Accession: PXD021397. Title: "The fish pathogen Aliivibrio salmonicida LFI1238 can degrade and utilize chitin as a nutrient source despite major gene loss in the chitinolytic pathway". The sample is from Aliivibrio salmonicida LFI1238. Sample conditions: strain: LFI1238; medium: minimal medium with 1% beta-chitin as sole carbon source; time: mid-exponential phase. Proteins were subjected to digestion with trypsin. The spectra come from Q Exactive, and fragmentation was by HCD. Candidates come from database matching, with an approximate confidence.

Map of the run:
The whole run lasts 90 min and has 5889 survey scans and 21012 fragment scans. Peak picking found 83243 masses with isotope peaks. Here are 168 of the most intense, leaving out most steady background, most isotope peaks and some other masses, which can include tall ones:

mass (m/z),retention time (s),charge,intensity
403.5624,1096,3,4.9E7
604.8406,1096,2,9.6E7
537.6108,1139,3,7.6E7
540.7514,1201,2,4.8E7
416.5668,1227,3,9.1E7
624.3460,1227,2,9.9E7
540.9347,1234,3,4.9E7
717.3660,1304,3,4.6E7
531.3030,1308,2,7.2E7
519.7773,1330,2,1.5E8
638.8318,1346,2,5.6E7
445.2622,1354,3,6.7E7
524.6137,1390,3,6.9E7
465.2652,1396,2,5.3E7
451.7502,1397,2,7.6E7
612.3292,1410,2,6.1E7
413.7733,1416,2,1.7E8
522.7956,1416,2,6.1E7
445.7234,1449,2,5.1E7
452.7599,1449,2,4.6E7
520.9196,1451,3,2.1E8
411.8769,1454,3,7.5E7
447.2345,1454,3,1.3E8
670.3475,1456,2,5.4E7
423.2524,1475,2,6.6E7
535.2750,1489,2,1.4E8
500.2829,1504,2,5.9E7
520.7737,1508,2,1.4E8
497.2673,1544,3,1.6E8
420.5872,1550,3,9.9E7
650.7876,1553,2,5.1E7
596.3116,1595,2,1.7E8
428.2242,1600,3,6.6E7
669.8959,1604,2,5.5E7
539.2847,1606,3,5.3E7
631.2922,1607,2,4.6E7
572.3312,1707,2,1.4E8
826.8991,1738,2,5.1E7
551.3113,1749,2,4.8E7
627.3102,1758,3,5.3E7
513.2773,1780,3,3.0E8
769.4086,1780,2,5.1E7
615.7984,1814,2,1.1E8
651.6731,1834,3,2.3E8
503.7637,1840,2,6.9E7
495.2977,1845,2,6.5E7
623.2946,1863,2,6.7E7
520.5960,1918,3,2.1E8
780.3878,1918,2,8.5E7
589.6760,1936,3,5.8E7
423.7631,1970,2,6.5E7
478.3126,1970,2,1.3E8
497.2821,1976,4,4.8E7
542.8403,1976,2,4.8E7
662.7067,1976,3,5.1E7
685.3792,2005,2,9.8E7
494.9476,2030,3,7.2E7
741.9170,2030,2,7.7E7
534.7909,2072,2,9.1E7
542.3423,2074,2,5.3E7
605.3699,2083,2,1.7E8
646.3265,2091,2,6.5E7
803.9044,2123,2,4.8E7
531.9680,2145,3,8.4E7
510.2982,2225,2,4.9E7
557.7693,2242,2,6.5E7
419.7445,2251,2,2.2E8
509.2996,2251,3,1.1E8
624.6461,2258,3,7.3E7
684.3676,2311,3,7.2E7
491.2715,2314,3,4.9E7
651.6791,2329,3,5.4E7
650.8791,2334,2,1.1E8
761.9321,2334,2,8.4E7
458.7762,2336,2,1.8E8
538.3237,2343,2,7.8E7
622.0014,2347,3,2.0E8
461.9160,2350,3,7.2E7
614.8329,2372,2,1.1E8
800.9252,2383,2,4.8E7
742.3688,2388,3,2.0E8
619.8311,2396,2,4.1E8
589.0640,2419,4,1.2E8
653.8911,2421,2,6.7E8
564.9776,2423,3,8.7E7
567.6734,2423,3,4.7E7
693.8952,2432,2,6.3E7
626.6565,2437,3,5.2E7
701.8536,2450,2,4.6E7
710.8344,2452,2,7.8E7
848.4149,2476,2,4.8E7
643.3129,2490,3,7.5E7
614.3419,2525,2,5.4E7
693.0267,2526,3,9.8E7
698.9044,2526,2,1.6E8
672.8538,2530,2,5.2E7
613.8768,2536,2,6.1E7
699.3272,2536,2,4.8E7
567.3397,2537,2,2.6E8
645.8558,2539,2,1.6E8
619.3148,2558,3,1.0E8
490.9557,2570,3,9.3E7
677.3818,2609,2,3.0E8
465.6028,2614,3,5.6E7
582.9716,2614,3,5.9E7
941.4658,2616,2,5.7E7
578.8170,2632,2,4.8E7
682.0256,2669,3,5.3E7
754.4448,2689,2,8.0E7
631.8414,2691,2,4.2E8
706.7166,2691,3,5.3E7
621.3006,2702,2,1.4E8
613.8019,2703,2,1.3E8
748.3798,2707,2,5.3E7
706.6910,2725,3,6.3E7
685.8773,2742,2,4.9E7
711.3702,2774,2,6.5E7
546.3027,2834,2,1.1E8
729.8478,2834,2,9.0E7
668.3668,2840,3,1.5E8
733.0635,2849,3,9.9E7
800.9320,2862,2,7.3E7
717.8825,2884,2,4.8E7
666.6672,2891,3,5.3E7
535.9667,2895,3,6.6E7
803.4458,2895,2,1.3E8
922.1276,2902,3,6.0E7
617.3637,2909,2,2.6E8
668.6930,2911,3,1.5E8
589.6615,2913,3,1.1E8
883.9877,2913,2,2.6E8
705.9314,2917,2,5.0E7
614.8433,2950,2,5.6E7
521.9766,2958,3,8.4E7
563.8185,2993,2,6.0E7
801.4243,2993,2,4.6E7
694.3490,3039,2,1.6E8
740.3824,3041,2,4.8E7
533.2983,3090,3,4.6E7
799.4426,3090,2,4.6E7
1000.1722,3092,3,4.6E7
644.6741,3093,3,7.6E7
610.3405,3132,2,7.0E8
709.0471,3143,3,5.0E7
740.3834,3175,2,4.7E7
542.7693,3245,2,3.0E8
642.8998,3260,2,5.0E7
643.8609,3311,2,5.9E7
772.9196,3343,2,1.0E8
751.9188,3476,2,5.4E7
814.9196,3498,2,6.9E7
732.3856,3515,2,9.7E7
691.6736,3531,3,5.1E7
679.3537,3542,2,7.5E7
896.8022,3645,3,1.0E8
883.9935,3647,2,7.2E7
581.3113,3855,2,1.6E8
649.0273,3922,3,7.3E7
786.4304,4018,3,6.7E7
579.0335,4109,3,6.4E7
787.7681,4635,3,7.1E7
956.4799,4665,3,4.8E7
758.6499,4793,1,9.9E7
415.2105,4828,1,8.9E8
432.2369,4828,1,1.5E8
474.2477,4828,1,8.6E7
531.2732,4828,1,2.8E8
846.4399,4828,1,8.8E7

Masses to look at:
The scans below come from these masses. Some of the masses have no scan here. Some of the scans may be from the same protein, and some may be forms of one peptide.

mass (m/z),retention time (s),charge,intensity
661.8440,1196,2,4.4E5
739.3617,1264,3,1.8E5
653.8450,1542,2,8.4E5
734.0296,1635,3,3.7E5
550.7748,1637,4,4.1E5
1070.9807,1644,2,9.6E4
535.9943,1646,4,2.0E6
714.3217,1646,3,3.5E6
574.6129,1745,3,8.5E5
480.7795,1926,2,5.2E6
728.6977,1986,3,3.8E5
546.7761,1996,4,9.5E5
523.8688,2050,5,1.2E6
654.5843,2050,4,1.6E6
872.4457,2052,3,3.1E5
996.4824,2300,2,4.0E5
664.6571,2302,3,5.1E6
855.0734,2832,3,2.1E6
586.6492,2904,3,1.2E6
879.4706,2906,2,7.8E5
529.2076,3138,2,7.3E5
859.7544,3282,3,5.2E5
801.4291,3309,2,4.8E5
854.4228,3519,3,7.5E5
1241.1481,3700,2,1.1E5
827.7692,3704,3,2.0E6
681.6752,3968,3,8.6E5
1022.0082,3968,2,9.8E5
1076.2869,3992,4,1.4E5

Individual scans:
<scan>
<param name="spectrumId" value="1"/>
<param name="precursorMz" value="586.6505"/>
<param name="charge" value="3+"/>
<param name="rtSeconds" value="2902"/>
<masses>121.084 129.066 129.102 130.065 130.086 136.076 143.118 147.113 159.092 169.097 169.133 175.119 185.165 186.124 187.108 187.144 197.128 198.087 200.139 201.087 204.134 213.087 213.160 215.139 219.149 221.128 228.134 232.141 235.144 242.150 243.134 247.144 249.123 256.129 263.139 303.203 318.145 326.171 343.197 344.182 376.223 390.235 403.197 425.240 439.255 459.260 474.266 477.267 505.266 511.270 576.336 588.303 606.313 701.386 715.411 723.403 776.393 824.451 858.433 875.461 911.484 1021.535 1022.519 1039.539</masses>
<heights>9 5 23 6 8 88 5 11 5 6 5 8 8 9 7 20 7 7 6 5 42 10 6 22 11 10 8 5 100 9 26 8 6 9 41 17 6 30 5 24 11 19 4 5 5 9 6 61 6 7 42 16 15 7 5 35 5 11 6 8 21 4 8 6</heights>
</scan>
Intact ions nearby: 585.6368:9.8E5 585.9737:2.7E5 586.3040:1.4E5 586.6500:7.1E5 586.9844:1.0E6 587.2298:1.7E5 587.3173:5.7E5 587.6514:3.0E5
Candidate peptides:
1. YVLETIQSTFVSSVGK [almost certain, 99%]
What each peak is:
y_1 147.11
y_2 204.13
y_3 303.20
y_4 390.24
y_5 477.27
y_6 576.34
y_7 723.40
y_8 824.45
y_9 911.48
y_10 1039.54
b_2 263.14
b_3 376.22
b_4 505.27
b_5 606.31
y_1-H2O 129.10
y_1-NH3 130.09
y_2-H2O 186.12
y_2-NH3 187.11
y_5-H2O 459.26
y_10-H2O 1021.54
y_10-NH3 1022.52
y_10-H2O^2+ 511.27
b_5-H2O 588.30
b_6-H2O 701.39
a_2 235.14
VL-CO internal 185.17
TI-CO internal 187.14
TI-H2O internal 197.13
VL internal 213.16
TI internal 215.14
FV-CO internal 219.15
TF-CO internal 221.13
IQ internal 242.15
LE internal 243.13
FV internal 247.14
TF internal 249.12
LET-H2O internal 326.17
TIQ internal 343.20
LET internal 344.18
imm(Y) 136.08

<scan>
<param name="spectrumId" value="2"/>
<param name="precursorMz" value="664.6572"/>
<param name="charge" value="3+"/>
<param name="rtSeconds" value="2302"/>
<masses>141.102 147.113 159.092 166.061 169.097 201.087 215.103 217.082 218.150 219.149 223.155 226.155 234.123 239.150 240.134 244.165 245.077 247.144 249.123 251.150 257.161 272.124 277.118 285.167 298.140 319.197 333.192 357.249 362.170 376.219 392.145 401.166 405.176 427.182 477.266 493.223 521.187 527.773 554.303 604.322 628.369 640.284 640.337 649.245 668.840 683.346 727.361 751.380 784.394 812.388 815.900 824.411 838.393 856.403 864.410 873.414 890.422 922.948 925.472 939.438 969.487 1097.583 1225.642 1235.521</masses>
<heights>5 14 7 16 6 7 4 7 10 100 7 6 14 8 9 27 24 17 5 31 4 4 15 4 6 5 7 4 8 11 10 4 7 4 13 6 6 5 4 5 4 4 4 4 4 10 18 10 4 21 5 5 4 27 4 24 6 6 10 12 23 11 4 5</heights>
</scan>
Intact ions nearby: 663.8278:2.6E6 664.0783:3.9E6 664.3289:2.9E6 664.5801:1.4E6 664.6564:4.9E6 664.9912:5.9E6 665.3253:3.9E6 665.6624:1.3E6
Candidate peptides:
1. FVDEFEQKIESYTGTAK [almost certain, 99%]
What each peak is:
y_1 147.11
y_2 218.15
y_3 319.20
y_4 376.22
y_5 477.27
y_7 727.36
y_8 856.40
y_9 969.49
y_10 1097.58
y_11 1225.64
y_13^2+ 751.38
y_14^2+ 815.90
y_15^2+ 873.41
y_16^2+ 922.95
b_2 247.14
b_3 362.17
y_8-H2O 838.39
y_11-H2O^2+ 604.32
y_12-H2O^2+ 668.84
y_15-H2O^2+ 864.41
a_2 219.15
VD internal 215.10
ES internal 217.08
DE internal 245.08
EF-CO internal 249.12
QK internal 257.16
EF internal 277.12
DEF internal 392.15
FEQ internal 405.18
DEFE internal 521.19

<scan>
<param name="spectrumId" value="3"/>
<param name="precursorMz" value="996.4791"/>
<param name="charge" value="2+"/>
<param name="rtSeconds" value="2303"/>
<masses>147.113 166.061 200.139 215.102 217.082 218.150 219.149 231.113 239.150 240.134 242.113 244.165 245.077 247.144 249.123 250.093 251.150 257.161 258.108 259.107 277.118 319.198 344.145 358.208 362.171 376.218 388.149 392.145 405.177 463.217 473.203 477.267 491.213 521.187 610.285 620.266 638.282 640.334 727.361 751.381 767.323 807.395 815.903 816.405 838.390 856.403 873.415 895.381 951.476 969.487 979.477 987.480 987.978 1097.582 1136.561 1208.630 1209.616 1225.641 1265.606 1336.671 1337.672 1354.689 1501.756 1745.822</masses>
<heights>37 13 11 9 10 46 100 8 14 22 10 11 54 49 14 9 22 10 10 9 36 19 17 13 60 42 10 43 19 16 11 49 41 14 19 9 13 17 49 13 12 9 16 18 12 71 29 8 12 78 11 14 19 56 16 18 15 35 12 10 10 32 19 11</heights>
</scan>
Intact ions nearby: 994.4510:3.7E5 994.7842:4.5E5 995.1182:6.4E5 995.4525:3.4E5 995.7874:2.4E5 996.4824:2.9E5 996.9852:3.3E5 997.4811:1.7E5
Same neutral mass as scan 2, in a different charge state and at about the same time. Shared peaks include that scan's y_7, y_8, y_9, y_10, y_11, y_13^2+, y_14^2+ and y_15^2+.
Candidate peptides:
1. FVDEFEQKIESYTGTAK [almost certain, 99%]
What each peak is:
y_1 147.11
y_2 218.15
y_3 319.20
y_4 376.22
y_5 477.27
y_6 640.33
y_7 727.36
y_8 856.40
y_9 969.49
y_10 1097.58
y_11 1225.64
y_12 1354.69
y_13 1501.76
y_13^2+ 751.38
y_14^2+ 815.90
y_15 1745.82
y_15^2+ 873.42
b_2 247.14
b_3 362.17
b_4 491.21
b_5 638.28
b_6 767.32
b_7 895.38
b_9 1136.56
b_10 1265.61
y_2-H2O 200.14
y_4-H2O 358.21
y_8-H2O 838.39
y_9-H2O 951.48
y_12-H2O 1336.67
y_14-NH3^2+ 807.40
b_4-H2O 473.20
b_5-H2O 620.27
a_2 219.15
a_4 463.22
a_5 610.29
precursor-H2O^2+ 987.48
precursor-NH3^2+ 987.98
VD internal 215.10
ES internal 217.08
DE internal 245.08
EF-CO internal 249.12
QK internal 257.16
EQ internal 258.11
EF-H2O internal 259.11
EF internal 277.12
VDE internal 344.15
DEF internal 392.15
FEQ internal 405.18
DEFE internal 521.19
y_14^2+ iso1 816.41
y_12-H2O iso1 1337.67

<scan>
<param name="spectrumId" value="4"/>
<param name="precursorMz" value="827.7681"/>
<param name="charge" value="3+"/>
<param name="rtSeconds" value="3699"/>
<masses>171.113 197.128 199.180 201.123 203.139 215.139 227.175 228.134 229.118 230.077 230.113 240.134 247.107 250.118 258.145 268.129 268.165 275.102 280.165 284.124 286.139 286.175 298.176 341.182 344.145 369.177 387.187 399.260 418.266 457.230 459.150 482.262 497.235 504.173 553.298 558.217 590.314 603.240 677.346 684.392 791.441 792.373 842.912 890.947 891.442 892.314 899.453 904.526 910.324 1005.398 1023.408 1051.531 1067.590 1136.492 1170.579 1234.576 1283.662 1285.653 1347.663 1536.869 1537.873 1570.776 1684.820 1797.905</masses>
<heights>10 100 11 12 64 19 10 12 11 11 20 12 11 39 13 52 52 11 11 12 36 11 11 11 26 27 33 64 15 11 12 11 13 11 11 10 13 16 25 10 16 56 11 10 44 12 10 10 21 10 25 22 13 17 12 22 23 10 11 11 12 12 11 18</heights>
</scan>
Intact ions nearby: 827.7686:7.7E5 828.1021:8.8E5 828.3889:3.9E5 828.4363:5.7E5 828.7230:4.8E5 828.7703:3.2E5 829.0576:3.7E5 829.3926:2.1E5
Candidate peptides:
1. GDLTQSEYIEAHLINLPSTPVAL [highly likely, 90%]
What each peak is:
y_2 203.14
y_4 399.26
y_7 684.39
b_3 286.14
b_4 387.19
b_14 1570.78
b_15 1684.82
b_15^2+ 842.91
b_16 1797.91
b_16^2+ 899.45
b_3-H2O 268.13
b_4-H2O 369.18
b_5-H2O 497.24
b_16-NH3^2+ 890.95
a_3 258.15
PVA internal 268.17
LPS-H2O internal 280.17
LPS internal 298.18
PSTPV internal 482.26
PSTPVA internal 553.30
Apparently also in the isolation window: AM(ox)EGDGEGFIIIDDLVDSGDTAVK [z=3] - y_4 418.27, y_6 590.31, y_7 677.35, y_8 792.37, y_9 891.44, b_9 910.32, b_10 1023.41, b_11 1136.49, y_12 1234.58, y_13 1347.66

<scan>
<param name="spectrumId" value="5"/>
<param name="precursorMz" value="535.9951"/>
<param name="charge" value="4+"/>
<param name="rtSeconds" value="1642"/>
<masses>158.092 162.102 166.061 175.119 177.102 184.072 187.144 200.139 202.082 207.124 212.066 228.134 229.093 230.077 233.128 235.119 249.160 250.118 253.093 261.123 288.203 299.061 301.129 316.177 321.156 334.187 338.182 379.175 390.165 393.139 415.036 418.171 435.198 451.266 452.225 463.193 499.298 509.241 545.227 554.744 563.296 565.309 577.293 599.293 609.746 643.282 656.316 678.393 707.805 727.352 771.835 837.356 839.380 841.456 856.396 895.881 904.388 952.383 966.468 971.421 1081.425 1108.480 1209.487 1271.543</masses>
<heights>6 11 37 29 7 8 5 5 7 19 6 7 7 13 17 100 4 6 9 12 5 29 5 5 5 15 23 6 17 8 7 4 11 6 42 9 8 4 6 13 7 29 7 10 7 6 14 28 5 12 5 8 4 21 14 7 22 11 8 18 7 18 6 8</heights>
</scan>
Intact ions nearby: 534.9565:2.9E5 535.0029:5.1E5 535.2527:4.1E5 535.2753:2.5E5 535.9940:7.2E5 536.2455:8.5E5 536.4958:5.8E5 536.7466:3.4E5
Candidate peptides:
1. VPHPYEFYHDEAGFNYR [almost certain, 99%]
What each peak is:
y_1 175.12
y_2 338.18
y_3 452.23
y_4 599.29
y_5 656.32
y_6 727.35
y_7 856.40
y_8 971.42
y_9 1108.48
y_9^2+ 554.74
y_10 1271.54
y_14^2+ 904.39
b_3 334.19
b_10^2+ 643.28
b_11^2+ 707.81
b_13^2+ 771.84
y_1-NH3 158.09
y_2-NH3 321.16
y_3-NH3 435.20
y_14-NH3^2+ 895.88
b_3-H2O 316.18
PYE internal 390.17
PYEFYH internal 837.36

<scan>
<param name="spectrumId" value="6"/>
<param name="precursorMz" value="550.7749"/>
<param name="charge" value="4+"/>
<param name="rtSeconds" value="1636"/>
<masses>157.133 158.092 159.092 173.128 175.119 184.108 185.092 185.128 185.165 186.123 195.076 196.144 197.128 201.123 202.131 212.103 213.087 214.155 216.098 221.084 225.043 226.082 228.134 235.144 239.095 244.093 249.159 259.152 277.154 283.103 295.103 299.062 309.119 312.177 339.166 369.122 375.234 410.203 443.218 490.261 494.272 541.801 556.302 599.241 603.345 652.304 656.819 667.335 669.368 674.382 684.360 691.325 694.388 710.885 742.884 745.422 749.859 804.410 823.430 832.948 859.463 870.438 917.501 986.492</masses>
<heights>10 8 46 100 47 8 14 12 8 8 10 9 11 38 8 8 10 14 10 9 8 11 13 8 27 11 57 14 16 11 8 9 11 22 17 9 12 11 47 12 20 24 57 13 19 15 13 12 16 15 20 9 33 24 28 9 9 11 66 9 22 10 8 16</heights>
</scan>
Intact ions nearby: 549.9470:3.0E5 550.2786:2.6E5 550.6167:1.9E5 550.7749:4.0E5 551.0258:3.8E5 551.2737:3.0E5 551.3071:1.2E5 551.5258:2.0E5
Candidate peptides:
1. QTNESGVM(ox)TRPIWQLMHR [highly likely, 90%]
What each peak is:
y_1 175.12
y_2 312.18
y_3 443.22
y_4 556.30
y_5 684.36
y_6 870.44
y_10^2+ 669.37
y_11^2+ 742.88
y_1-NH3 158.09
y_5-NH3 667.34
y_11-CH4SO^2+ 710.89
b_2-H2O 212.10
b_2-NH3 213.09
b_6-H2O 599.24
b_12-H2O^2+ 656.82
b_13-H2O^2+ 749.86
imm(W) 159.09

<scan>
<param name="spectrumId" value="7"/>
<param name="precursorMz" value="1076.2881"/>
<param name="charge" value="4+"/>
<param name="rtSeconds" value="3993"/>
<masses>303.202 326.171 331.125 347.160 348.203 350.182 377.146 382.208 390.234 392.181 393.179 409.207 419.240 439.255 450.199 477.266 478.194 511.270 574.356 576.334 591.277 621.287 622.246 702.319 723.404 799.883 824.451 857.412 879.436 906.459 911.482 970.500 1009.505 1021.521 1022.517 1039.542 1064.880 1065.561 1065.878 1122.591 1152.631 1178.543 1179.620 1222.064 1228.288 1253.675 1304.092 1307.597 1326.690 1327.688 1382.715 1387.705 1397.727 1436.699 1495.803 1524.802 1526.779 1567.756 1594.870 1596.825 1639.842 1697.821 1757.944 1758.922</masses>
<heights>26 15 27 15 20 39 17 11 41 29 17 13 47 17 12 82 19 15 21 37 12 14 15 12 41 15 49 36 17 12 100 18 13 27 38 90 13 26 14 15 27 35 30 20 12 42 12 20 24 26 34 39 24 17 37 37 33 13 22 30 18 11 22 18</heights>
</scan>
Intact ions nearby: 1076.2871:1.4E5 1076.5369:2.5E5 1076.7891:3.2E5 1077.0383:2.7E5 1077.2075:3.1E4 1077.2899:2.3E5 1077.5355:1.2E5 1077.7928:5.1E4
Compared with scan 1, the neutral mass is about 2544.19 Da heavier. The peaks in common include scan 1's y_3, y_4, y_5, y_6, y_7, y_8, y_9 and y_10.
Candidate peptides:
1. DIYQTNDFIPLHAPTFDGNEQKYVLETIQSTFVSSVGK [highly likely, 90%]
What each peak is:
y_3 303.20
y_4 390.23
y_5 477.27
y_6 576.33
y_7 723.40
y_8 824.45
y_9 911.48
y_10 1039.54
y_11 1152.63
y_12 1253.68
y_13 1382.72
y_14 1495.80
y_15 1594.87
y_16 1757.94
y_25^2+ 1387.71
y_29^2+ 1596.83
y_29^3+ 1064.88
b_3 392.18
b_5 621.29
y_10-NH3 1022.52
y_10-H2O^2+ 511.27
TND internal 331.13
PLH internal 348.20
NDF internal 377.15
YQT internal 393.18
PLHA internal 419.24
TNDF internal 478.19

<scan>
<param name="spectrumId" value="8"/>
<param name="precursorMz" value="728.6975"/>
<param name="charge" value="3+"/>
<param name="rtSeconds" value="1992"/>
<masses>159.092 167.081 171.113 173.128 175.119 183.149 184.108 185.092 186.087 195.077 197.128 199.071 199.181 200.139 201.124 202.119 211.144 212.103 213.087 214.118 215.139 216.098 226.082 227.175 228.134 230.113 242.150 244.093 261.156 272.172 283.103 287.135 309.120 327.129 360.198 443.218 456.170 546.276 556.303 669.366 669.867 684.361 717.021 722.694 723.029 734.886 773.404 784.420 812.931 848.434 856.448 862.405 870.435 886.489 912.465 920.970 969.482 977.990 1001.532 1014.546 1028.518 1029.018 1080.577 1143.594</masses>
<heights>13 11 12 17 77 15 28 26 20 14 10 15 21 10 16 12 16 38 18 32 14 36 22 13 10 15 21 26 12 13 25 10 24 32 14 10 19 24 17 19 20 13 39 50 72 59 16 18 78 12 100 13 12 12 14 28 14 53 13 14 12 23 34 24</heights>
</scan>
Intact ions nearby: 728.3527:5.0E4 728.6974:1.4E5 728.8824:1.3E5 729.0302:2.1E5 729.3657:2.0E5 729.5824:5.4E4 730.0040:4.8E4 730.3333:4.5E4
Relative to scan 6, the neutral mass is about 16.00 Da lighter. Recurring here: scan 6's y_1, y_3, y_4, y_5, y_6 and y_10^2+. Moved by the same mass, divided by the ion's charge: that scan's y_11^2+ to 734.89.
Candidate peptides:
1. QTNESGVMTRPIWQLMHR [almost certain, 99%]
What each peak is:
y_1 175.12
y_3 443.22
y_4 556.30
y_5 684.36
y_6 870.44
y_8 1080.58
y_10^2+ 669.37
y_11^2+ 734.89
y_12^2+ 784.42
y_13^2+ 812.93
y_14^2+ 856.45
y_15^2+ 920.97
y_16^2+ 977.99
y_17^2+ 1028.52
b_2 230.11
y_16-NH3^2+ 969.48
b_2-H2O 212.10
b_2-NH3 213.09
b_3-NH3 327.13
b_4-NH3 456.17
a_2 202.12
precursor-H2O^3+ 722.69
precursor-NH3^3+ 723.03
PI-CO internal 183.15
PI internal 211.14
TN internal 216.10
NE-H2O internal 226.08
QL internal 242.15
NE internal 244.09
imm(W) 159.09
y_10^2+ iso1 669.87
y_17^2+ iso1 1029.02

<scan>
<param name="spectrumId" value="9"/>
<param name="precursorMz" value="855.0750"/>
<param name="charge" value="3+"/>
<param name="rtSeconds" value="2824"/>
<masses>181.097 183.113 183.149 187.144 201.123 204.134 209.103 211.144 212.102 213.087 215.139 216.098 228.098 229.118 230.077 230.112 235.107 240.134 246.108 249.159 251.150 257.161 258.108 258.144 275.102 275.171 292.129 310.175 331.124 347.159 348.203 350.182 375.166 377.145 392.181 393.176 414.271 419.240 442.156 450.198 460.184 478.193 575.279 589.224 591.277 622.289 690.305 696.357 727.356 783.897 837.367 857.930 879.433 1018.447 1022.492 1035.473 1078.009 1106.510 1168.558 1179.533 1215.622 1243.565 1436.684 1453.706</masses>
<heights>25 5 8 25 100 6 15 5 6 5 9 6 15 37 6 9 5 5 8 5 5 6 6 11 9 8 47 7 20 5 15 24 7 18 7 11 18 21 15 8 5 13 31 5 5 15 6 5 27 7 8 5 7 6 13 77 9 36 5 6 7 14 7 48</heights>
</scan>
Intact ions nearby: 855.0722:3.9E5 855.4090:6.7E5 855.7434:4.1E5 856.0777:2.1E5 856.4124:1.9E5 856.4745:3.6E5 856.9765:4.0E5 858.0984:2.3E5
Candidate peptides:
1. DIYQTNDFIPLHAPTFDGNEQK [almost certain, 99%]
What each peak is:
y_2 275.17
y_5 575.28
y_6 690.31
y_7 837.37
y_9 1035.47
y_10 1106.51
y_11 1243.57
y_11^2+ 622.29
y_13 1453.71
y_13^2+ 727.36
y_14^2+ 783.90
y_18^2+ 1022.49
b_2 229.12
b_3 392.18
y_2-H2O 257.16
y_2-NH3 258.14
y_9-NH3 1018.45
y_13-NH3 1436.68
y_19-NH3^2+ 1078.01
a_2 201.12
IP-CO internal 183.15
HA internal 209.10
IP internal 211.14
QT-H2O internal 212.10
TN internal 216.10
ND internal 230.08
QT internal 230.11
LH internal 251.15
EQ internal 258.11
YQ internal 292.13
TND internal 331.12
PLH internal 348.20
YQT-H2O internal 375.17
NDF internal 377.15
YQT internal 393.18
PLHA internal 419.24
TNDF internal 478.19

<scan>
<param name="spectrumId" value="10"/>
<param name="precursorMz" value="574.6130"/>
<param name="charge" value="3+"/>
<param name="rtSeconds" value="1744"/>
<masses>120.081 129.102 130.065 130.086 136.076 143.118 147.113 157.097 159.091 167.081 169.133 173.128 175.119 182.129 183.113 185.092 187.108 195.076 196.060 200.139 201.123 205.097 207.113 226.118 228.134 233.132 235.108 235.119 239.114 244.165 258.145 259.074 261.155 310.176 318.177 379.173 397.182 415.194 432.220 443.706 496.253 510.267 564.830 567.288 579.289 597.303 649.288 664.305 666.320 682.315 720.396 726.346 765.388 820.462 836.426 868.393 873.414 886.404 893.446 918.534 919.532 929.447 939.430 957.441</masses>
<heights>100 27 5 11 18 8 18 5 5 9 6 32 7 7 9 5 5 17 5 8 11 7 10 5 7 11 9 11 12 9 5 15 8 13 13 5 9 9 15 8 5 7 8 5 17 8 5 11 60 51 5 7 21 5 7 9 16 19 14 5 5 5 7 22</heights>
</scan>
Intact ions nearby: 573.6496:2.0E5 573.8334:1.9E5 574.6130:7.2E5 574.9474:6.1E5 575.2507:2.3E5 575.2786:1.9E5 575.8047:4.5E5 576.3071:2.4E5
Candidate peptides:
1. HTGTLGDFGAVSFNGNK [almost certain, 99%]
What each peak is:
y_1 147.11
y_2 261.16
y_3 318.18
y_4 432.22
y_5 579.29
y_6 666.32
y_7 765.39
y_8 836.43
y_9 893.45
b_2 239.11
b_4 397.18
b_5 510.27
b_6 567.29
b_7 682.32
b_8^2+ 415.19
b_9 886.40
b_9^2+ 443.71
b_10 957.44
y_1-H2O 129.10
y_1-NH3 130.09
y_6-NH3 649.29
b_4-H2O 379.17
b_7-H2O 664.31
b_9-H2O 868.39
b_10-H2O 939.43
a_10 929.45
VS internal 187.11
FG internal 205.10
SF-CO internal 207.11
GAV internal 228.13
SF internal 235.11
AVS internal 258.15
imm(F) 120.08
Apparently also in the isolation window: EM(ox)FETWYK [z=2] - y_2 310.18, y_3 496.25, y_4 597.30, y_5 726.35, y_6 873.41

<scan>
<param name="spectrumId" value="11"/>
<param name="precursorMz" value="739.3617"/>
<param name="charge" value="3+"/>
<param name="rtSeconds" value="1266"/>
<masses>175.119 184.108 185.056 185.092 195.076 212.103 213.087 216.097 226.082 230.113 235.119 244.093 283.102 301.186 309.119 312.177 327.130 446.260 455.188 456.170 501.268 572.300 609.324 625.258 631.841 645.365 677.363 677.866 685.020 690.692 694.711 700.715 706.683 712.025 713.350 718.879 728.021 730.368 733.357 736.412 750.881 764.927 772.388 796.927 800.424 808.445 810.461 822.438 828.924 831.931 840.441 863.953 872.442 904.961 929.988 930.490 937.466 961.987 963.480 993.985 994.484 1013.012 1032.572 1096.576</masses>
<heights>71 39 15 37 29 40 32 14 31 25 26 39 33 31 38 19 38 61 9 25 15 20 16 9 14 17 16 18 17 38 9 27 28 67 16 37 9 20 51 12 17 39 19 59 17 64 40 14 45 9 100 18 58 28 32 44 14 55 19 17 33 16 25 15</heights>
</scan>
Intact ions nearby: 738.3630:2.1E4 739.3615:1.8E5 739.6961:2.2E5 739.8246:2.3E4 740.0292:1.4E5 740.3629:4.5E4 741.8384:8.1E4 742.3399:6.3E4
Compared with scan 6, the neutral mass is about 15.99 Da heavier. Recurring here: that scan's y_1 and y_2. Shifted by that mass, divided by the ion's charge: scan 6's y_4 to 572.30, y_10^2+ to 677.36, y_11^2+ to 750.88.
Candidate peptides:
1. QTNESGVM(ox)TRPIWQLM(ox)HR [almost certain, 99%]
What each peak is:
y_1 175.12
y_2 312.18
y_4 572.30
y_8 1096.58
y_10^2+ 677.36
y_11^2+ 750.88
y_13^2+ 828.92
y_14^2+ 872.44
y_16^2+ 993.99
b_2 230.11
y_6-CH4SO 822.44
y_8-CH4SO 1032.57
y_10-CH4SO^2+ 645.37
y_11-CH4SO^2+ 718.88
y_13-CH4SO^2+ 796.93
y_14-CH4SO^2+ 840.44
y_16-CH4SO^2+ 961.99
b_2-H2O 212.10
b_2-NH3 213.09
b_3-NH3 327.13
b_4-H2O 455.19
b_4-NH3 456.17
precursor-H2O^3+ 733.36
y_10^2+ iso1 677.87
y_16^2+ iso1 994.48

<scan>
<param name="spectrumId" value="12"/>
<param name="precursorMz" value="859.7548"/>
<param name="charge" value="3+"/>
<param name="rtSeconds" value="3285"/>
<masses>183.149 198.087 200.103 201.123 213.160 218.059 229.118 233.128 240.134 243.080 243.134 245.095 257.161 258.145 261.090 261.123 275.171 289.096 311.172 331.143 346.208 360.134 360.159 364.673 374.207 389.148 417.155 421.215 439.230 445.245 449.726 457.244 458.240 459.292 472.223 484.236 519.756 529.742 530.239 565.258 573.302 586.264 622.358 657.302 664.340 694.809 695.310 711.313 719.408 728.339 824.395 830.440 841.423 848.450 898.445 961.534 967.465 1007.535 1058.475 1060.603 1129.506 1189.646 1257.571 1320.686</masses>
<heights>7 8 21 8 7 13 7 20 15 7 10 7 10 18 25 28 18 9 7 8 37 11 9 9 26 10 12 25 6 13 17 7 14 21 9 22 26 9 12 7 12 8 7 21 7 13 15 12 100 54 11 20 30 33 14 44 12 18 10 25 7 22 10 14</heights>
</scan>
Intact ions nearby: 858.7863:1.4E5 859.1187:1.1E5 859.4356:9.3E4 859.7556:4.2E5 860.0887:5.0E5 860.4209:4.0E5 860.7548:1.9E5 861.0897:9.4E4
Candidate peptides:
1. M(ox)PNLNAALGC(cam)AQMEVLEPYLAQK [almost certain, 98%]
What each peak is:
y_2 275.17
y_3 346.21
y_4 459.29
y_5 622.36
y_6 719.41
y_7 848.45
y_8 961.53
y_9 1060.60
y_10 1189.65
y_11 1320.69
b_2 245.10
b_4 472.22
b_5 586.26
b_6 657.30
b_7 728.34
b_8 841.42
b_9 898.45
b_10 1058.48
b_11 1129.51
b_12 1257.57
y_2-H2O 257.16
y_2-NH3 258.15
y_7-H2O 830.44
b_7-CH4SO 664.34
b_7-NH3 711.31
b_8-NH3 824.40
a_3 331.14
AQ internal 200.10
EV-CO internal 201.12
VL internal 213.16
GC(cam) internal 218.06
EV internal 229.12
PY-CO internal 233.13
ME-H2O internal 243.08
LE internal 243.13
ME internal 261.09
PY internal 261.12
GC(cam)A internal 289.10
C(cam)AQ internal 360.13
MEV internal 360.16
PYL internal 374.21
QME internal 389.15
GC(cam)AQ internal 417.16
PNLN internal 439.23
PYLA internal 445.25
PYLAQ internal 573.30

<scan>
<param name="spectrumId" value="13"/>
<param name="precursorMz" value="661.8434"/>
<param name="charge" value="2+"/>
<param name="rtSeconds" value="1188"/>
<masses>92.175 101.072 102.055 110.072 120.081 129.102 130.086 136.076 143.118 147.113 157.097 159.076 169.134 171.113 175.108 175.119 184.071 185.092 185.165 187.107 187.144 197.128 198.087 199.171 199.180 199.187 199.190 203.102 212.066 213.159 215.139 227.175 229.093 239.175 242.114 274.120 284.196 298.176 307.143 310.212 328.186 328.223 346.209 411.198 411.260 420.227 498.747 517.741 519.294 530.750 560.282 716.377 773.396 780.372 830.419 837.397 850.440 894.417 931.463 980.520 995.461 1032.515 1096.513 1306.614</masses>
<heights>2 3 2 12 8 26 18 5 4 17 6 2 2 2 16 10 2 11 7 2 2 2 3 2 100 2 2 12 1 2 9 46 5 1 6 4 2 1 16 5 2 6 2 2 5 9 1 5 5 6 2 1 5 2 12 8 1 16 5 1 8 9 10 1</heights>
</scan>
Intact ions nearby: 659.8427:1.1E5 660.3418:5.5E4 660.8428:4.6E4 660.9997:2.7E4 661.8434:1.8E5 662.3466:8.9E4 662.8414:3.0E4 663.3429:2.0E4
Candidate peptides:
1. IITTGGGGM(ox)VLC(cam)K [almost certain, 99%]
What each peak is:
y_1 147.11
y_2 307.14
y_3 420.23
y_4 519.29
y_7 780.37
y_8 837.40
y_9 894.42
y_10 995.46
y_11 1096.51
b_2 227.18
b_3 328.22
y_1-H2O 129.10
y_1-NH3 130.09
y_7-CH4SO 716.38
y_8-CH4SO 773.40
y_9-CH4SO 830.42
y_10-CH4SO 931.46
y_11-CH4SO 1032.52
b_3-H2O 310.21
b_4-H2O 411.26
a_2 199.18
TG internal 159.08
TT-CO internal 175.11
TT-H2O internal 185.09
VL-CO internal 185.17
IT-CO internal 187.14
IT-H2O internal 197.13
TT internal 203.10
VL internal 213.16
IT internal 215.14
GGGG internal 229.09
LC(cam) internal 274.12

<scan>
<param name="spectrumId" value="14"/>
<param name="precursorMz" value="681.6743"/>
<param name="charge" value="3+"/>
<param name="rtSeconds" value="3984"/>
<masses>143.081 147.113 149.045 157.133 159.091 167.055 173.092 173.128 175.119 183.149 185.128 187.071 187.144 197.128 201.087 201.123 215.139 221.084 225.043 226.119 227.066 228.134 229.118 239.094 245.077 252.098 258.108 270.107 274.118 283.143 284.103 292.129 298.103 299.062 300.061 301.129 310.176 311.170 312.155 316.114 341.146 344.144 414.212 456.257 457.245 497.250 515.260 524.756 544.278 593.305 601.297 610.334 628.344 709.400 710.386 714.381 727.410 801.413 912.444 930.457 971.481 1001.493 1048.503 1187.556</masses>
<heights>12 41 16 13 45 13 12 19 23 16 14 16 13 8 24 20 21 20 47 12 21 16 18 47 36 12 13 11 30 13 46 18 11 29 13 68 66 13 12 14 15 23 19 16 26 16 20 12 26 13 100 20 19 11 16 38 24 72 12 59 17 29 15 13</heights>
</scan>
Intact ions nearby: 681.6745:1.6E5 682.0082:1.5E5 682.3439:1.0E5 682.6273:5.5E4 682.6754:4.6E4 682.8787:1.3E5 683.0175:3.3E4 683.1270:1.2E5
Candidate peptides:
1. WNITLVEDAAESLGSFYK [almost certain, 99%]
What each peak is:
y_1 147.11
y_2 310.18
y_3 457.25
y_4 544.28
y_5 601.30
y_6 714.38
y_7 801.41
y_8 930.46
y_9 1001.49
y_11 1187.56
b_2 301.13
b_3 414.21
b_4 515.26
b_5 628.34
b_6 727.41
b_8 971.48
y_8-H2O 912.44
b_2-NH3 284.10
b_4-H2O 497.25
b_5-H2O 610.33
b_6-H2O 709.40
b_6-NH3 710.39
AA internal 143.08
AE-CO internal 173.09
SL-CO internal 173.13
DA internal 187.07
IT-CO internal 187.14
IT-H2O internal 197.13
AE internal 201.09
SL internal 201.12
IT internal 215.14
ED-H2O internal 227.07
NI internal 228.13
VE internal 229.12
ED internal 245.08
DAA internal 258.11
GSF-H2O internal 274.12
GSF internal 292.13
EDA-H2O internal 298.10
EDA internal 316.11
VED internal 344.14
imm(W) 159.09

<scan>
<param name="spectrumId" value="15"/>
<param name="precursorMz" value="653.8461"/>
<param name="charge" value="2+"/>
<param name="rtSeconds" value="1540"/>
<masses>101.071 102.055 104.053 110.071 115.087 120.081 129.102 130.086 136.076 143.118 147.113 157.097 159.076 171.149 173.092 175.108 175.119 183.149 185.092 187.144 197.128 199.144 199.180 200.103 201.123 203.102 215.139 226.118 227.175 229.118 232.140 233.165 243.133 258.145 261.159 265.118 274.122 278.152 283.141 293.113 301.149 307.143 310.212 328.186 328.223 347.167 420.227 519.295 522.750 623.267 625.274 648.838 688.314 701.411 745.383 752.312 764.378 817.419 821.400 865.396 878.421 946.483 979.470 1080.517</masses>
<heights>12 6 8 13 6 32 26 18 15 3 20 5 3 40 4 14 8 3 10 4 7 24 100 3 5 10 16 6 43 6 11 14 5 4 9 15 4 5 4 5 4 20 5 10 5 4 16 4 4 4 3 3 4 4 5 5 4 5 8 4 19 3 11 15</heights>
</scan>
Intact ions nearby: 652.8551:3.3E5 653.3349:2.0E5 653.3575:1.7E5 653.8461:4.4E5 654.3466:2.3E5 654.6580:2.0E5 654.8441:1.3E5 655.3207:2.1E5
Against scan 13, the neutral mass is about 15.99 Da lighter. Recurring here: that scan's b_2, b_3, y_1, y_2, y_3 and y_4. Shifted by that mass: scan 13's y_7 to 764.38, y_8 to 821.40, y_9 to 878.42, y_10 to 979.47, y_11 to 1080.52.
Candidate peptides:
1. IITTGGGGMVLC(cam)K [almost certain, 99%]
What each peak is:
y_1 147.11
y_2 307.14
y_3 420.23
y_4 519.30
y_7 764.38
y_8 821.40
y_9 878.42
y_10 979.47
y_11 1080.52
b_2 227.18
b_3 328.22
y_1-H2O 129.10
y_1-NH3 130.09
b_3-H2O 310.21
a_2 199.18
TG internal 159.08
TT-CO internal 175.11
TT-H2O internal 185.09
IT-CO internal 187.14
IT-H2O internal 197.13
TT internal 203.10
IT internal 215.14
LC(cam) internal 274.12
imm(M) 104.05

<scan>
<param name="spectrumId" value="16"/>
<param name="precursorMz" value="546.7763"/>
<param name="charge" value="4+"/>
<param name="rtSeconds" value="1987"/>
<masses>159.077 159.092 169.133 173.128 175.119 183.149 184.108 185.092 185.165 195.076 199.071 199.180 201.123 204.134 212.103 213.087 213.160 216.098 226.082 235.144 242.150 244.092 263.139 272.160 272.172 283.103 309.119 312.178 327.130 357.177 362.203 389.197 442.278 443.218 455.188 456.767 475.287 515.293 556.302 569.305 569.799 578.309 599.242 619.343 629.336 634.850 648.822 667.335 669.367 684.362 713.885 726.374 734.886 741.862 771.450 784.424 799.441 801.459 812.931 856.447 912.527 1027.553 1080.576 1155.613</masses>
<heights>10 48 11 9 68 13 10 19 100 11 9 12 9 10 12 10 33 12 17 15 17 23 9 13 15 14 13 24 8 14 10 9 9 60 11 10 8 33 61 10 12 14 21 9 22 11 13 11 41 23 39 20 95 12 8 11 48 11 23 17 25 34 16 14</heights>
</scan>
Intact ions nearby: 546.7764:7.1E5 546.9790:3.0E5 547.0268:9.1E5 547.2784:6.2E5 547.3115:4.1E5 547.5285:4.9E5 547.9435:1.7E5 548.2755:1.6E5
The same neutral mass as scan 8, in a different charge state and at about the same time. Shared peaks include scan 8's y_4, y_5, y_8, y_10^2+, y_11^2+, y_12^2+, y_13^2+ and y_14^2+.
Candidate peptides:
1. QTNESGVMTRPIWQLMHR [almost certain, 99%]
What each peak is:
y_1 175.12
y_2 312.18
y_3 443.22
y_4 556.30
y_5 684.36
y_8 1080.58
y_10^2+ 669.37
y_11^2+ 734.89
y_12^2+ 784.42
y_13^2+ 812.93
y_14^2+ 856.45
y_5-NH3 667.34
y_11-NH3^2+ 726.37
b_2-H2O 212.10
b_2-NH3 213.09
b_3-NH3 327.13
b_4-H2O 455.19
b_6-H2O 599.24
b_12-H2O^2+ 648.82
b_13-H2O^2+ 741.86
TN internal 216.10
NE-H2O internal 226.08
QL internal 242.15
NE internal 244.09
MTR internal 389.20
imm(W) 159.09

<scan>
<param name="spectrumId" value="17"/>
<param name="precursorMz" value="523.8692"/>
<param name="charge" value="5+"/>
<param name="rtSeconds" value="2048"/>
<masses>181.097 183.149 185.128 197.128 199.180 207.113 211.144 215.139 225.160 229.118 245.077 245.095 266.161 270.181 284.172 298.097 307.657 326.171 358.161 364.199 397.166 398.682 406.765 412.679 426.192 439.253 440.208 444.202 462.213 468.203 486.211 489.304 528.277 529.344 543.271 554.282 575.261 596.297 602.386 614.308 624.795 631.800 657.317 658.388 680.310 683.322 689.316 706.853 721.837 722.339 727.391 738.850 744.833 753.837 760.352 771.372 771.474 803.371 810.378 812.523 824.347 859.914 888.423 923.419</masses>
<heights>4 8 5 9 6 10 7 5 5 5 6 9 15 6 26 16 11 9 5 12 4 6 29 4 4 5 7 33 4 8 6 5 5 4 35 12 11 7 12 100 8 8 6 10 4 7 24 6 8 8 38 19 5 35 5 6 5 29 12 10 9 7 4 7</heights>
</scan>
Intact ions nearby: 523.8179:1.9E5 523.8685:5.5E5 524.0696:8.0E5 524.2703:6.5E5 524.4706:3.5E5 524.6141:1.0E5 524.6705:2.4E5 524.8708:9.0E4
Candidate peptides:
1. AVVPM(ox)HTFGHPVELDELIAVC(cam)HK [highly likely, 90%]
What each peak is:
y_2 284.17
y_3 444.20
y_4 543.27
y_5 614.31
y_5^2+ 307.66
y_6 727.39
y_6^2+ 364.20
b_3 270.18
b_6^2+ 326.17
b_16^2+ 888.42
y_2-H2O 266.16
y_3-H2O 426.19
ELD internal 358.16
VC(cam)H internal 397.17
PVEL internal 439.25
AVC(cam)H internal 468.20
PVELD internal 554.28
PVELDE internal 683.32

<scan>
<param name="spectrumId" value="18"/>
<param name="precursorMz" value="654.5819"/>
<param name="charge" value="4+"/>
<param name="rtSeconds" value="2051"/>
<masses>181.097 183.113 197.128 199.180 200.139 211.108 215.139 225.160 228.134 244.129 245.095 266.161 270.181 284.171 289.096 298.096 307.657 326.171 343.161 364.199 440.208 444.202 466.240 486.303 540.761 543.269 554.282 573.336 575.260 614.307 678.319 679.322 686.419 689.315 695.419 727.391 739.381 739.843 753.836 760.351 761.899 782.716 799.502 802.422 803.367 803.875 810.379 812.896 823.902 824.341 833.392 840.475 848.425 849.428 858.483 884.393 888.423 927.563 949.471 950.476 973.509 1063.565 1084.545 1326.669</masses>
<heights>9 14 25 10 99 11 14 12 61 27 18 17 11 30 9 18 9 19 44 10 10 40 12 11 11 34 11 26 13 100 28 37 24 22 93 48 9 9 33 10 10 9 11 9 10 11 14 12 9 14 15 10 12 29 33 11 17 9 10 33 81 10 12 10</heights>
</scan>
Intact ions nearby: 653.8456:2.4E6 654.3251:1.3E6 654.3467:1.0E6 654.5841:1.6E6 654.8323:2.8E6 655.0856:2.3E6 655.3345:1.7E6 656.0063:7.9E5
Same neutral mass as scan 17, at another charge and at about the same time. The peaks in common include scan 17's b_16^2+, y_2, y_3, y_4, y_5, y_5^2+, y_6 and y_6^2+.
Candidate peptides:
1. AVVPM(ox)HTFGHPVELDELIAVC(cam)HK [almost certain, 99%]
What each peak is:
y_2 284.17
y_3 444.20
y_4 543.27
y_5 614.31
y_5^2+ 307.66
y_6 727.39
y_6^2+ 364.20
y_7 840.48
y_9 1084.55
y_11 1326.67
y_13^2+ 761.90
y_20^3+ 782.72
b_3 270.18
b_6^2+ 326.17
b_15^2+ 823.90
b_16^2+ 888.42
y_2-H2O 266.16
PVELD internal 554.28

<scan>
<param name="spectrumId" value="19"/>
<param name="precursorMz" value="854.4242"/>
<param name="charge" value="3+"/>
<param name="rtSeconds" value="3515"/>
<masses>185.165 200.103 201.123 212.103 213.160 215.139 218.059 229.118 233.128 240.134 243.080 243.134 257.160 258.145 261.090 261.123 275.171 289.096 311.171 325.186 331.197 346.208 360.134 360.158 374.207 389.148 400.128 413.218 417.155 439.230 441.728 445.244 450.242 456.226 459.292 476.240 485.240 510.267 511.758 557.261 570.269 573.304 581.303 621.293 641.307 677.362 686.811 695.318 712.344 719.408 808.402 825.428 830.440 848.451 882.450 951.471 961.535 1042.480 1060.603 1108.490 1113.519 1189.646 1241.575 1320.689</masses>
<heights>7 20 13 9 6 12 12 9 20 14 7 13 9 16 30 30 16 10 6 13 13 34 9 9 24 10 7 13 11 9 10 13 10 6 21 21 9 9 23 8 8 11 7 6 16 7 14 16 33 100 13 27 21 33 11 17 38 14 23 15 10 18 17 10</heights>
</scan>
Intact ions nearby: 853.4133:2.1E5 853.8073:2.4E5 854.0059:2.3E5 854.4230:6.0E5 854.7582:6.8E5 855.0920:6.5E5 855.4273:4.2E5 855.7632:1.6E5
Against scan 12, the neutral mass is about 15.99 Da lighter. Shared peaks include scan 12's y_3, y_4, y_6, y_7, y_8, y_9, y_10 and y_11. Moved by the same mass: that scan's b_4 to 456.23, b_5 to 570.27, b_6 to 641.31, b_7 to 712.34, b_8 to 825.43.
Candidate peptides:
1. MPNLNAALGC(cam)AQMEVLEPYLAQK [highly likely, 90%]
2. PMNLNAALGC(cam)AQMEVLEPYLAQK [less likely, 5%]
Two adjacent residues could be the other way round.
What each peak is for the leading candidate:
y_2 275.17
y_3 346.21
y_4 459.29
y_6 719.41
y_7 848.45
y_8 961.54
y_9 1060.60
y_10 1189.65
y_11 1320.69
b_4 456.23
b_5 570.27
b_6 641.31
b_7 712.34
b_8 825.43
b_9 882.45
b_10 1042.48
b_11 1113.52
b_12 1241.58
y_2-H2O 257.16
y_2-NH3 258.15
y_7-H2O 830.44
b_7-NH3 695.32
b_8-NH3 808.40
VL-CO internal 185.17
AQ internal 200.10
EV-CO internal 201.12
PN internal 212.10
VL internal 213.16
LE-CO internal 215.14
GC(cam) internal 218.06
EV internal 229.12
PY-CO internal 233.13
ME-H2O internal 243.08
LE internal 243.13
ME internal 261.09
PY internal 261.12
GC(cam)A internal 289.10
PNL internal 325.19
C(cam)AQ internal 360.13
MEV internal 360.16
PYL internal 374.21
QME internal 389.15
GC(cam)AQ internal 417.16
PNLN internal 439.23
PYLA internal 445.24
PNLNA internal 510.27
PYLAQ internal 573.30
PNLNAA internal 581.30

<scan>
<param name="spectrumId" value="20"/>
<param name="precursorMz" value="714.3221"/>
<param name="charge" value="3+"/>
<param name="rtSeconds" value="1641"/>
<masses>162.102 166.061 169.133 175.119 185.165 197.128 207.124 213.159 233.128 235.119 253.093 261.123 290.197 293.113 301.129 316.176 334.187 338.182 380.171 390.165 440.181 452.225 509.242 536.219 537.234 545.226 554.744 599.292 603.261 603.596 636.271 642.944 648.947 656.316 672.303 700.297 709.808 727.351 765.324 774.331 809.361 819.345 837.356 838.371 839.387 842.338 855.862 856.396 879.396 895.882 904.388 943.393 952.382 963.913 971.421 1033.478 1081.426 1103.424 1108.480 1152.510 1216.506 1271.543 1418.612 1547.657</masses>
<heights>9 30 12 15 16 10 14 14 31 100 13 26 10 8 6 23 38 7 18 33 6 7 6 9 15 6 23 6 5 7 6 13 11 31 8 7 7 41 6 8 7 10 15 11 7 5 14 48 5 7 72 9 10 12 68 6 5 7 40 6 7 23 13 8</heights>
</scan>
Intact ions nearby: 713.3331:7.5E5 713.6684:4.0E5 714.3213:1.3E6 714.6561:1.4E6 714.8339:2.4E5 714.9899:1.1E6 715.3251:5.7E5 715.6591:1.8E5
The same neutral mass as scan 5, at another charge and at about the same time. The peaks in common include scan 5's y_5, y_6, y_7, y_8, y_9, y_9^2+, y_10 and y_14^2+.
Candidate peptides:
1. VPHPYEFYHDEAGFNYR [almost certain, 99%]
What each peak is:
y_1 175.12
y_2 338.18
y_3 452.23
y_4 599.29
y_5 656.32
y_6 727.35
y_7 856.40
y_8 971.42
y_9 1108.48
y_9^2+ 554.74
y_10 1271.54
y_10^2+ 636.27
y_11 1418.61
y_11^2+ 709.81
y_12 1547.66
y_12^2+ 774.33
y_13^2+ 855.86
y_14^2+ 904.39
y_14^3+ 603.26
y_15^3+ 648.95
b_2 197.13
b_3 334.19
b_8 1033.48
y_12-H2O^2+ 765.32
y_14-NH3^2+ 895.88
y_15-H2O^2+ 963.91
b_3-H2O 316.18
a_2 169.13
PH-CO internal 207.12
PY-CO internal 233.13
PH internal 235.12
HD internal 253.09
PY internal 261.12
YE internal 293.11
YH internal 301.13
PYE internal 390.17
YEF internal 440.18
PYEF internal 537.23
PYEFY internal 700.30
PYEFYH internal 837.36
y_14^3+ iso1 603.60

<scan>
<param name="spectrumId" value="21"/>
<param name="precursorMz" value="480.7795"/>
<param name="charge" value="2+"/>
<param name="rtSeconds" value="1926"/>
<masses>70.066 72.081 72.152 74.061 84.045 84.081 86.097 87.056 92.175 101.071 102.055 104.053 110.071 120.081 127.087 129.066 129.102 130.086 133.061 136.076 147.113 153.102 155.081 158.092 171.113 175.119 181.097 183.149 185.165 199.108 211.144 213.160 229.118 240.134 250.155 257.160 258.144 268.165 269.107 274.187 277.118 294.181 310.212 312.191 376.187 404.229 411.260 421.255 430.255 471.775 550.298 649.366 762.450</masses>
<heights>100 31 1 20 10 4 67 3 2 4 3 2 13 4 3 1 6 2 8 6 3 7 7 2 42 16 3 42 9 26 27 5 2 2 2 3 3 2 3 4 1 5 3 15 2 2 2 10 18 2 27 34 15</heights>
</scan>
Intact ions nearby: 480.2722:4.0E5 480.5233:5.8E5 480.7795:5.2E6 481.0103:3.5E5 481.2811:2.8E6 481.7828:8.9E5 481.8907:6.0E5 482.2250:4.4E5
Candidate peptides:
1. TPLVEFVR [almost certain, 99%]
What each peak is:
y_1 175.12
y_2 274.19
y_3 421.26
y_4 550.30
y_5 649.37
y_6 762.45
y_7^2+ 430.26
b_2 199.11
b_3 312.19
b_4 411.26
y_1-NH3 158.09
y_2-NH3 257.16
y_3-NH3 404.23
b_2-H2O 181.10
b_3-H2O 294.18
a_1 74.06
a_2 171.11
precursor-H2O^2+ 471.78
PL-CO internal 183.15
LV-CO internal 185.17
PL internal 211.14
LV internal 213.16
VE internal 229.12
EF internal 277.12
PLV internal 310.21
VEF internal 376.19
imm(P) 70.07
imm(V) 72.08
imm(E-H2O) 84.05
imm(L/I) 86.10
imm(E) 102.06
imm(F) 120.08

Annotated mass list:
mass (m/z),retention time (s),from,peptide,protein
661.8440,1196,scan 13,IITTGGGGM(ox)VLC(cam)K,DegT/DnrJ/EryC1/StrS aminotransferase (B6EPC8)
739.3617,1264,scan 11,QTNESGVM(ox)TRPIWQLM(ox)HR,DegT/DnrJ/EryC1/StrS aminotransferase (B6EPC8)
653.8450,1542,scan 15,IITTGGGGMVLC(cam)K,DegT/DnrJ/EryC1/StrS aminotransferase (B6EPC8)
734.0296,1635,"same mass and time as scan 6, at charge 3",QTNESGVM(ox)TRPIWQLMHR,DegT/DnrJ/EryC1/StrS aminotransferase (B6EPC8)
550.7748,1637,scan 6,QTNESGVM(ox)TRPIWQLMHR,DegT/DnrJ/EryC1/StrS aminotransferase (B6EPC8)
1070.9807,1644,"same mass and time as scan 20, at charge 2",VPHPYEFYHDEAGFNYR,DegT/DnrJ/EryC1/StrS aminotransferase (B6EPC8)
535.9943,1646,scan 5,VPHPYEFYHDEAGFNYR,DegT/DnrJ/EryC1/StrS aminotransferase (B6EPC8)
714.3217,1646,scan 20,VPHPYEFYHDEAGFNYR,DegT/DnrJ/EryC1/StrS aminotransferase (B6EPC8)
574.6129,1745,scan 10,HTGTLGDFGAVSFNGNK,DegT/DnrJ/EryC1/StrS aminotransferase (B6EPC8)
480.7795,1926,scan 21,TPLVEFVR,DegT/DnrJ/EryC1/StrS aminotransferase (B6EPC8)
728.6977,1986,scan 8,QTNESGVMTRPIWQLMHR,DegT/DnrJ/EryC1/StrS aminotransferase (B6EPC8)
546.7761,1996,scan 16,QTNESGVMTRPIWQLMHR,DegT/DnrJ/EryC1/StrS aminotransferase (B6EPC8)
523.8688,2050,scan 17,AVVPM(ox)HTFGHPVELDELIAVC(cam)HK,DegT/DnrJ/EryC1/StrS aminotransferase (B6EPC8)
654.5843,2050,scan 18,AVVPM(ox)HTFGHPVELDELIAVC(cam)HK,DegT/DnrJ/EryC1/StrS aminotransferase (B6EPC8)
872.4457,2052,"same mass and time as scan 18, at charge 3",AVVPM(ox)HTFGHPVELDELIAVC(cam)HK,DegT/DnrJ/EryC1/StrS aminotransferase (B6EPC8)
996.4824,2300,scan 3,FVDEFEQKIESYTGTAK,DegT/DnrJ/EryC1/StrS aminotransferase (B6EPC8)
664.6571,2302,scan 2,FVDEFEQKIESYTGTAK,DegT/DnrJ/EryC1/StrS aminotransferase (B6EPC8)
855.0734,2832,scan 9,DIYQTNDFIPLHAPTFDGNEQK,DegT/DnrJ/EryC1/StrS aminotransferase (B6EPC8)
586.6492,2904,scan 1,YVLETIQSTFVSSVGK,DegT/DnrJ/EryC1/StrS aminotransferase (B6EPC8)
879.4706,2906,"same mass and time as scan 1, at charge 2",YVLETIQSTFVSSVGK,DegT/DnrJ/EryC1/StrS aminotransferase (B6EPC8)
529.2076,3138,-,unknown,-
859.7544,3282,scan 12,M(ox)PNLNAALGC(cam)AQMEVLEPYLAQK,DegT/DnrJ/EryC1/StrS aminotransferase (B6EPC8)
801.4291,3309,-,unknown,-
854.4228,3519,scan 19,MPNLNAALGC(cam)AQMEVLEPYLAQK,DegT/DnrJ/EryC1/StrS aminotransferase (B6EPC8)
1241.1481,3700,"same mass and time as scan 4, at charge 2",GDLTQSEYIEAHLINLPSTPVAL,DegT/DnrJ/EryC1/StrS aminotransferase (B6EPC8)
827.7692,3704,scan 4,GDLTQSEYIEAHLINLPSTPVAL,DegT/DnrJ/EryC1/StrS aminotransferase (B6EPC8)
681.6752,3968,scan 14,WNITLVEDAAESLGSFYK,DegT/DnrJ/EryC1/StrS aminotransferase (B6EPC8)
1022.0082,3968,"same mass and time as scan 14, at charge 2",WNITLVEDAAESLGSFYK,DegT/DnrJ/EryC1/StrS aminotransferase (B6EPC8)
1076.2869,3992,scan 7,DIYQTNDFIPLHAPTFDGNEQKYVLETIQSTFVSSVGK,DegT/DnrJ/EryC1/StrS aminotransferase (B6EPC8)

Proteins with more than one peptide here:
- Scans 1, 2, 3, 4, 5, 6, 7, 8, 9, 10, 11, 12, 13, 14, 15, 16, 17, 18, 19, 20 and 21: 13 peptides of DegT/DnrJ/EryC1/StrS aminotransferase (VSAL_I0171, B6EPC8). These scans cover residues 4-66, 156-196, 199-228, 245-284, 332-349 and 359-381 of its 381 residues.